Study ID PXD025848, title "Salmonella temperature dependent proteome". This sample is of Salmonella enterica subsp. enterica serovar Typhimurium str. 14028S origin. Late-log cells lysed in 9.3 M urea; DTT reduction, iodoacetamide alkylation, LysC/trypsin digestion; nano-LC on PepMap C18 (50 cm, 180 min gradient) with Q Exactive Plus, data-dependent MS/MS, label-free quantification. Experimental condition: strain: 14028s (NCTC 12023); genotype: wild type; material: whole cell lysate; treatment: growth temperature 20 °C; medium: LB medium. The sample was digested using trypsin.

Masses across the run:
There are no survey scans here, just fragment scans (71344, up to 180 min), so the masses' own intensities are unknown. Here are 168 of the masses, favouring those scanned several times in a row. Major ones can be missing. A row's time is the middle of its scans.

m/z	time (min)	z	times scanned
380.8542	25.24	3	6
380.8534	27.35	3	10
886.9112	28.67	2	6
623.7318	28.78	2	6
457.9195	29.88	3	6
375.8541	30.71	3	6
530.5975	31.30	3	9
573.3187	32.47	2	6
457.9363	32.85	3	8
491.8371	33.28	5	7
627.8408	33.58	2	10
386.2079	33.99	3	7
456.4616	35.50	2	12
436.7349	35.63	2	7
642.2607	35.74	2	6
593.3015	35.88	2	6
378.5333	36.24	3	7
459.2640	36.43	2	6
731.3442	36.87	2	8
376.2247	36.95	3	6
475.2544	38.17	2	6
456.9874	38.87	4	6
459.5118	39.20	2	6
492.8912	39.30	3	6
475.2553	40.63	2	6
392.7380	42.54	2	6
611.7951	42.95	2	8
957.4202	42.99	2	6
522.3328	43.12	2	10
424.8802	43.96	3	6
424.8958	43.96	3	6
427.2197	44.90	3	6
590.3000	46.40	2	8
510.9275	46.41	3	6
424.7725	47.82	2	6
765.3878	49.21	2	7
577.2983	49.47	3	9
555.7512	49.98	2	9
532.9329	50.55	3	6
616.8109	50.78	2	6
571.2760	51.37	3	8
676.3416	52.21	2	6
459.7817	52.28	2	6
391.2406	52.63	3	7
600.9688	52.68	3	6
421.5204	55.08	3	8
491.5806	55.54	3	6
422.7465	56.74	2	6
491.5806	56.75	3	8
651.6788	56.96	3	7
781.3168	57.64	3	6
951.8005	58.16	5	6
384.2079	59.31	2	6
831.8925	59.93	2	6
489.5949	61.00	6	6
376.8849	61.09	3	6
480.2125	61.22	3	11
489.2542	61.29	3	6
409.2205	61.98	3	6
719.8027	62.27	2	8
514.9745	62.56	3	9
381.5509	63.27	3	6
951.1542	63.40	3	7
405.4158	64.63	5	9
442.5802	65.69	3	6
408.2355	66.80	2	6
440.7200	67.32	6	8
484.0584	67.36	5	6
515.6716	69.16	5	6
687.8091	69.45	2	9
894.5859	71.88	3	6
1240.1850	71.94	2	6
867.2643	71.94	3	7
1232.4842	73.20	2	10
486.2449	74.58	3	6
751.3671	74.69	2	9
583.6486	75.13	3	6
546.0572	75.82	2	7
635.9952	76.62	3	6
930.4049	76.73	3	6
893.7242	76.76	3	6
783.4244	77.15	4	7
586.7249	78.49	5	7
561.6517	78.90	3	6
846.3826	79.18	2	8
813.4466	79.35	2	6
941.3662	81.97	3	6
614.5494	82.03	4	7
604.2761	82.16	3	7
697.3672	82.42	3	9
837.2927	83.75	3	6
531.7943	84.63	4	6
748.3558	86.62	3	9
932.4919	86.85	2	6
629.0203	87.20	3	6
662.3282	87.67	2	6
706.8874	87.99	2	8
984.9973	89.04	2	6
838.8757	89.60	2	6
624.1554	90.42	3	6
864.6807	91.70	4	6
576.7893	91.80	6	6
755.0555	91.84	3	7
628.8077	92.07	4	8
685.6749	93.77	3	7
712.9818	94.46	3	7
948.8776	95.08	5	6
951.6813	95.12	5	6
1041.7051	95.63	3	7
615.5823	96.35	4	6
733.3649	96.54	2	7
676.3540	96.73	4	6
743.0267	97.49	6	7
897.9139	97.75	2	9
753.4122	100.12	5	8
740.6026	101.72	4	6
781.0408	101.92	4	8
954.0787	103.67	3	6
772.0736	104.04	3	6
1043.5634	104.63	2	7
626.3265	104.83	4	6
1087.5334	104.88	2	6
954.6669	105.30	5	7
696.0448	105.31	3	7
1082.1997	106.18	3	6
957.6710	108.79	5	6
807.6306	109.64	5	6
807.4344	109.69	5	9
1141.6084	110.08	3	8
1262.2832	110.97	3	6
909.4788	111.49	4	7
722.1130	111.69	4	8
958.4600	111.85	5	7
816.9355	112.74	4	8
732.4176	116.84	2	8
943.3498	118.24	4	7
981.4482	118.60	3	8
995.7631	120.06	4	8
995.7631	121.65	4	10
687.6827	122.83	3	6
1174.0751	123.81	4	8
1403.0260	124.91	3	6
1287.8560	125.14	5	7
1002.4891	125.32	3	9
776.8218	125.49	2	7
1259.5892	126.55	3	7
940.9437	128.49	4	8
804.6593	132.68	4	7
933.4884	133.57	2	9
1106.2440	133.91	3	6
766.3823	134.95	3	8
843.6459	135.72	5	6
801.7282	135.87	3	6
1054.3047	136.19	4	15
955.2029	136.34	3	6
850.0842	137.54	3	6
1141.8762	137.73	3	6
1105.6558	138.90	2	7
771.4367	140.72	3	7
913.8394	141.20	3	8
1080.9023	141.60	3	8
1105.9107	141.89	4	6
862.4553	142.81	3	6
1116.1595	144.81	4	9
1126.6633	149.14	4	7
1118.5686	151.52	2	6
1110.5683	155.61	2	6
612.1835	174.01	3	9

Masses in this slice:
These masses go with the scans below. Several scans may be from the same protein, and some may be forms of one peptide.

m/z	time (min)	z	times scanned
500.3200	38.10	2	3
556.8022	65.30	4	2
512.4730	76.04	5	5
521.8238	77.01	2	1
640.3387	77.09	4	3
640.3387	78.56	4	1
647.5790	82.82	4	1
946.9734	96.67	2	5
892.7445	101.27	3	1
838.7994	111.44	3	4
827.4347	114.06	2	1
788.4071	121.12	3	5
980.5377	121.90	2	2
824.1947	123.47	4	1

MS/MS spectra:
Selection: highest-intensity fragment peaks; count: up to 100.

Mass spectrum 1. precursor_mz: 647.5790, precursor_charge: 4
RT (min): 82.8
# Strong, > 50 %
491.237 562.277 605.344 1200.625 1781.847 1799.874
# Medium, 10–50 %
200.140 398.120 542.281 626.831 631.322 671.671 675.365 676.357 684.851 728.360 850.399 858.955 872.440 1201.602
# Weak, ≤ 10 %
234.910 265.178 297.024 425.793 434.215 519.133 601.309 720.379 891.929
Candidates, best first: {"GVHTGSRVFMQPASEGTGIIAGGAMR": 0.90}
From: Small ribosomal subunit protein uS5 (rpsE, P0A7W4)
Fragment matches:
y6 562.277
b18 1799.874
y5 491.237
b18-H2O 1781.847
y7 675.365
b13++ 684.851
b14++ 728.360
y13-H2O 1201.602
y4 434.215
y13-H2O++ 601.309
b18-NH3++ 891.929

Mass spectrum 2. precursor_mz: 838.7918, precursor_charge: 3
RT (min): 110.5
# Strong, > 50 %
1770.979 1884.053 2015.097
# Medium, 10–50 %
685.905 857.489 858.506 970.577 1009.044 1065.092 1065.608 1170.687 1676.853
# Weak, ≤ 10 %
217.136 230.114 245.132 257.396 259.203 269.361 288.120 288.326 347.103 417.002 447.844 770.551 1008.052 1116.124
Candidates, best first: {"VGETLMIGDEVTVTVLGVKGNQVR": 0.90}
From: Translational regulator CsrA (csrA, P69917)
Fragment matches:
y17 1770.979
y19 2015.097
y18 1884.053
y11 1170.687
y9 970.577
y8 857.489
y13++ 685.905
int GET 288.120
y19++ 1008.052
int LM 245.132
int LM-CO 217.136

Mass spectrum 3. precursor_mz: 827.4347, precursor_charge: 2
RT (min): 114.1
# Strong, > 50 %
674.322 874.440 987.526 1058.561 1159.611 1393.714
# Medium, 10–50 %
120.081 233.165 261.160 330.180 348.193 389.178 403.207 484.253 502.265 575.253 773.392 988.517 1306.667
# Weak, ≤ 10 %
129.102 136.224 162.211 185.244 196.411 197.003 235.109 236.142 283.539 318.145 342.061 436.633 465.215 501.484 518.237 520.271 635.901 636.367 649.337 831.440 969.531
Candidates, best first: {"IFSFTALTVVGDGNGR": 0.99}
From: Small ribosomal subunit protein uS5 (rpsE, P0A7W4)
Fragment matches:
y9 874.440
y7 674.322
y12 1159.611
y14 1393.714
y11 1058.561
y10 987.526
y6 575.253
y4 403.207
y8 773.392
a2 233.165
F immonium 120.081
b2 261.160
y13 1306.667
b3 348.193
b3-H2O 330.180
b6-H2O 649.337
y5 518.237
int FS 235.109

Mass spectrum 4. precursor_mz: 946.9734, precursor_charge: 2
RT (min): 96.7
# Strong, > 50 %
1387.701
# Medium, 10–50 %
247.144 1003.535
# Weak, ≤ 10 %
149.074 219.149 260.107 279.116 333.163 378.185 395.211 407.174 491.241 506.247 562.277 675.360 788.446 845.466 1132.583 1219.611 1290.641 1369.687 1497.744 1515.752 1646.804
Relative to scan 1, this peptide measures about 694.35 Da lighter. Shared peaks include that scan's y5, y6 and y7.
Candidates, best first: {"VFMQPASEGTGIIAGGAMR": 0.99}
From: Small ribosomal subunit protein uS5 (rpsE, P0A7W4)
Fragment matches:
y15 1387.701
b2 247.144
y11 1003.535
y16-H2O 1497.744
y13 1219.611
int MQ 260.107
a2 219.149
y14 1290.641
y7 675.360
y12 1132.583
y9 845.466
y15-H2O 1369.687
y6 562.277
b3 378.185
y16 1515.752
y5 491.241
int FMQ 407.174
b4 506.247
y17 1646.804
y8 788.446
int FM 279.116

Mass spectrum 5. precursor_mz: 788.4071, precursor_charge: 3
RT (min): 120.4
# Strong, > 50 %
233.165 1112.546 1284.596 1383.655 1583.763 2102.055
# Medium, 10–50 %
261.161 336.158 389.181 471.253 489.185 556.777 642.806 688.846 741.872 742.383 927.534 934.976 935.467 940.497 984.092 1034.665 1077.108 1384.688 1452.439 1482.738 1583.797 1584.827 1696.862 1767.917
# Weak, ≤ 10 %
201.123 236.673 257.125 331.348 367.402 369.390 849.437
Compared with scan 3, this peptide measures about 709.34 Da heavier. The peaks in common include that scan's b2. Moved by the same mass: that scan's y4 to 1112.546 (y11 here), y6 to 1284.596 (y13 here), y7 to 1383.655 (y14 here), y8 to 1482.738 (y15 here), y9 to 1583.797 (y16 here).
Candidates, best first: {"IFSFTALTVVGDGN(deam)GRVGFGYGK": 0.85}
From: Small ribosomal subunit protein uS5 (rpsE, P0A7W4)
Fragment matches:
y13 1284.596
y14 1383.655
y11 1112.546
a2 233.165
y18 1767.917
y17 1696.862
y16 1583.797
y15 1482.738
y13++ 642.806
y9 940.497
b2 261.161
y15++ 741.872
y19++ 934.976
int SFT 336.158
y11++ 556.777
int TV 201.123

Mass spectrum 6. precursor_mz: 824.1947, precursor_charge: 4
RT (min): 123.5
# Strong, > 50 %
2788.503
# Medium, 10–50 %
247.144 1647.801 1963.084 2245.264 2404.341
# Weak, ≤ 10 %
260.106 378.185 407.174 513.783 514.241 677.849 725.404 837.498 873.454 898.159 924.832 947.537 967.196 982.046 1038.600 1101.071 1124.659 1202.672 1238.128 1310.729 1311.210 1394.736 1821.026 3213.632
Compared with scan 4, this peptide measures about 1400.82 Da heavier. Recurring here: that scan's b2 and b3. Moved by the same mass: that scan's y6 to 1963.084 (y20 here), y11 to 2404.341 (y25 here), y15 to 2788.503 (y29 here).
Candidates, best first: {"VFMQPASEGTGIIAGGAMRAVLEVAGVHNVLAK": 0.90}
From: Small ribosomal subunit protein uS5 (rpsE, P0A7W4)
Fragment matches:
y29 2788.503
y20 1963.084
b2 247.144
y25 2404.341
y21++ 1038.600
int MQ 260.106
y8 837.498
y27++ 1310.729
y29++ 1394.736
b3 378.185
int FMQ 407.174
y20++ 982.046
y25++ 1202.672

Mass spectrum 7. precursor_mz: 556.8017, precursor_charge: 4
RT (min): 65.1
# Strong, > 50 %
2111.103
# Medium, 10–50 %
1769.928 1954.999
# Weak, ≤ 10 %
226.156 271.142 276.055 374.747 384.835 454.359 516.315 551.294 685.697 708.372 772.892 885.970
Candidates, best first: {"IGVNAPKEVSVHREEIYQR": 0.90}
From: Translational regulator CsrA (csrA, P69917)
Fragment matches:
y18 2111.103
y14 1769.928
y16 1954.999
y12++ 772.892
y5 708.372
int GVN 271.142
int PK 226.156

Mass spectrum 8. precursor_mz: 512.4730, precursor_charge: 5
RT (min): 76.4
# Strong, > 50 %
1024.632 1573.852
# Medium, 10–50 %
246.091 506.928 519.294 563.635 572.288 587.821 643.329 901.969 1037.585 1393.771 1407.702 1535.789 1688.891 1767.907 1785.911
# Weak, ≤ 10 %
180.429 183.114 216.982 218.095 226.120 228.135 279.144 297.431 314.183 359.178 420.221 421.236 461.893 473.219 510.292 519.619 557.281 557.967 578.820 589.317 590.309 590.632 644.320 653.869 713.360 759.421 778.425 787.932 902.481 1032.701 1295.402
Candidates, best first: {"NMINVALNN(deam)GTLQHPVKGVHTGSR": 0.55, "NMINVALNNGTLQ(deam)HPVKGVHTGSR": 0.35, "NMINVALN(deam)NGTLQHPVKGVHTGSR": 0.05}
These differ only in where the modification sits.
From: Small ribosomal subunit protein uS5 (rpsE, P0A7W4)
Fragment matches for the first candidate:
y15 1573.852
y17-NH3 1785.911
y16 1688.891
y10++ 519.294
b5 572.288
y10 1037.585
y11++ 587.821
y16+++ 563.635
b2 246.091
y17++ 901.969
b6 643.329
y5 557.281
b3 359.178
int IN 228.135
y11-H2O++ 578.820
b4 473.219
y8++ 421.236
y15-H2O++ 778.425
y4 420.221
y5++ 279.144
y9+++ 314.183
y10-H2O++ 510.292
a2 218.095

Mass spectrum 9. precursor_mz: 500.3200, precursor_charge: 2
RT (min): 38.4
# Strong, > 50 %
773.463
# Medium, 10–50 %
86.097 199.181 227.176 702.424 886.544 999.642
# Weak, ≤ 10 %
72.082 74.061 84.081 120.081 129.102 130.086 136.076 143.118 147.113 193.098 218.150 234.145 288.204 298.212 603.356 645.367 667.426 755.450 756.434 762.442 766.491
Candidates, best first: {"LIAVNRVSK": 0.99}
From: Small ribosomal subunit protein uS5 (rpsE, P0A7W4)
Fragment matches:
y7 773.463
a2 199.181
L/I immonium 86.097
y8 886.544
y6 702.424
b2 227.176
y5 603.356
b3 298.212
y1-H2O 129.102
y7-NH3 756.434
K-NH3 immonium 84.081
y1 147.113
y2 234.145
y7-H2O 755.450
b6 667.426
b7 766.491
V immonium 72.082
y1-NH3 130.086

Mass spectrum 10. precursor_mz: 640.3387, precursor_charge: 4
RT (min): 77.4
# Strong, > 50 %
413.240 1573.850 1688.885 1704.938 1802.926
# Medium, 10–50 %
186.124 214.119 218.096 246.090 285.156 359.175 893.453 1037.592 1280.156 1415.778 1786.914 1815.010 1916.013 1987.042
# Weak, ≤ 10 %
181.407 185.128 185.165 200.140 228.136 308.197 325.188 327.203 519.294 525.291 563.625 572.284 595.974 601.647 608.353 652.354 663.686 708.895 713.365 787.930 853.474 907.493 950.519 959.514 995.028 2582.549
Candidates, best first: {"NMINVALNNGTLQ(deam)HPVKGVHTGSR": 0.75, "NMINVALNN(deam)GTLQHPVKGVHTGSR": 0.10}
These differ only in where the modification sits.
From: Small ribosomal subunit protein uS5 (rpsE, P0A7W4)
Fragment matches for the first candidate:
y17 1802.926
y16 1688.885
y19 1987.042
y18 1916.013
int KG 186.124
a2 218.096
b2 246.090
y10 1037.592
int NV 214.119
b3 359.175
y17-NH3++ 893.453
int NVA 285.156
int IN 228.136
y17+++ 601.647
y16+++ 563.625
y10++ 519.294
b5 572.284
y7 713.365
y15++ 787.930
int INV 327.203
y12++ 652.354
int IN-CO 200.140
int AL 185.128
y13++ 708.895

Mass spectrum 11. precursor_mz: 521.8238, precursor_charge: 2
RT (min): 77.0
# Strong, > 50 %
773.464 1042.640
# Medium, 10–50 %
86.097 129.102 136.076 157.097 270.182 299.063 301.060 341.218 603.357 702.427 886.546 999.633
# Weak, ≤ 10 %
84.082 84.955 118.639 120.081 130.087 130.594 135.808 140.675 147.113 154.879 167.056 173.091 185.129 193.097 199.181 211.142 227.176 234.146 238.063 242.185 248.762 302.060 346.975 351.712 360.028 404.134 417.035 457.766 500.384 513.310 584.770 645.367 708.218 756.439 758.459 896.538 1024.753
Relative to scan 9, this peptide measures about 43.01 Da heavier. The peaks in common include that scan's y1, y2, y5, y6, y7 and y8. Moved by the same mass: scan 9's b2 to 270.182, b3 to 341.218.
Candidates, best first: {"(carb)-LIAVNRVSK": 0.85}
From: Small ribosomal subunit protein uS5 (rpsE, P0A7W4)
Fragment matches:
y7 773.464
prec 1042.640
y8 886.546
L/I immonium 86.097
y6 702.427
a1 129.102
b1 157.097
b2 270.182
y5 603.357
b3 341.218
prec-NH3++ 513.310
y1 147.113
y7-NH3 756.439
b8 896.538
y2 234.146
K-NH3 immonium 84.082
int IA 185.129
a2 242.185
y1-NH3 130.087

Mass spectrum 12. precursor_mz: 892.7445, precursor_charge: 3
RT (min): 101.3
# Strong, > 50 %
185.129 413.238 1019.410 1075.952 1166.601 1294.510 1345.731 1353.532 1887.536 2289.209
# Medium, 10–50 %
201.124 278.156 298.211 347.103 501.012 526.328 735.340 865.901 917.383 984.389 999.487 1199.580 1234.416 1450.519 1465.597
Candidates, best first: {"ALLDILADEKENGPEDTTQDDDMK": 0.90}
From: RNA polymerase sigma factor RpoS (rpoS, D0ZVL4)
Fragment matches:
y19++ 1075.952
b4 413.238
b2 185.129
y18++ 1019.410
y11 1294.510
y13 1465.597
y16-H2O++ 917.383
y2 278.156
b5 526.328
b3 298.211

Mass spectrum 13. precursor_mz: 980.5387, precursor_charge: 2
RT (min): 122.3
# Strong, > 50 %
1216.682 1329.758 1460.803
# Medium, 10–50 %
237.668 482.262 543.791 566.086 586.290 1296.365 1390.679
Relative to scan 2, the neutral mass is about 554.29 Da lighter. Shifted by that mass: scan 2's y17 to 1216.682 (y12 here), y18 to 1329.758 (y13 here), y19 to 1460.803 (y14 here).
Candidates, best first: {"VGETLMIGDEVTVTVLGVK": 0.60}
From: Translational regulator CsrA (csrA, P69917), if the peptide is right
Fragment matches:
y12 1216.682
y14 1460.803
y13 1329.758
b5-H2O 482.262

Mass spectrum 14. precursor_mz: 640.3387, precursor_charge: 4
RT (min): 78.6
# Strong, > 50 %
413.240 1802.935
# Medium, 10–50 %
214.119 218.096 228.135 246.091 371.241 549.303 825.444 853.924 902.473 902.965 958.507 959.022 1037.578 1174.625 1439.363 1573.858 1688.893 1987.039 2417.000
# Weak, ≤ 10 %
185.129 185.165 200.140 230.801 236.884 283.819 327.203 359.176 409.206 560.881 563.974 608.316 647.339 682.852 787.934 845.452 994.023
Candidates, best first: {"NMINVALNN(deam)GTLQHPVKGVHTGSR": 0.65, "NMINVALN(deam)NGTLQHPVKGVHTGSR": 0.15}
These differ only in where the modification sits.
From: Small ribosomal subunit protein uS5 (rpsE, P0A7W4), if the peptide is right
Fragment matches for the first candidate:
y17 1802.935
y15 1573.858
y19 1987.039
y16 1688.893
a2 218.096
y10 1037.578
int IN 228.135
b2 246.091
y18++ 958.507
int NV 214.119
y11 1174.625
b3 359.176
y19++ 994.023
int INV 327.203
int AL 185.129
int IN-CO 200.140

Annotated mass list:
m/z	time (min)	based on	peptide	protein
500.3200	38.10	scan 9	LIAVNRVSK	rpsE
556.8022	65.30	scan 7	IGVNAPKEVSVHREEIYQR	csrA
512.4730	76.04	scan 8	NMINVALNN(deam)GTLQHPVKGVHTGSR (site uncertain)	rpsE
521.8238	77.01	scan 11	(carb)-LIAVNRVSK	rpsE
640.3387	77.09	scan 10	NMINVALNNGTLQ(deam)HPVKGVHTGSR (site uncertain)	rpsE
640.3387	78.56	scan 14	NMINVALNN(deam)GTLQHPVKGVHTGSR (uncertain)	rpsE, if the peptide is right
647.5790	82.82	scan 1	GVHTGSRVFMQPASEGTGIIAGGAMR	rpsE
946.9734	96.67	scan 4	VFMQPASEGTGIIAGGAMR	rpsE
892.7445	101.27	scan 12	ALLDILADEKENGPEDTTQDDDMK	rpoS
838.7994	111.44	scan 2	VGETLMIGDEVTVTVLGVKGNQVR	csrA
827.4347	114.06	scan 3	IFSFTALTVVGDGNGR	rpsE
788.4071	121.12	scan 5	IFSFTALTVVGDGN(deam)GRVGFGYGK	rpsE
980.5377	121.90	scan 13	VGETLMIGDEVTVTVLGVK (uncertain)	csrA, if the peptide is right
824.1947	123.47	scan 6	VFMQPASEGTGIIAGGAMRAVLEVAGVHNVLAK	rpsE

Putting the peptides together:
- Scans 1, 3, 4, 5, 6, 8, 9, 10 and 11: 7 peptides of Small ribosomal subunit protein uS5 (rpsE, P0A7W4). These scans cover residues 15-23, 30-52 and 70-126 of its 167 residues. Scan 14 may belong here too.
- Scans 2 and 7: 2 peptides of Translational regulator CsrA (csrA, P69917). These scans cover residues 8-50 of its 61 residues. Scan 13 may belong here too.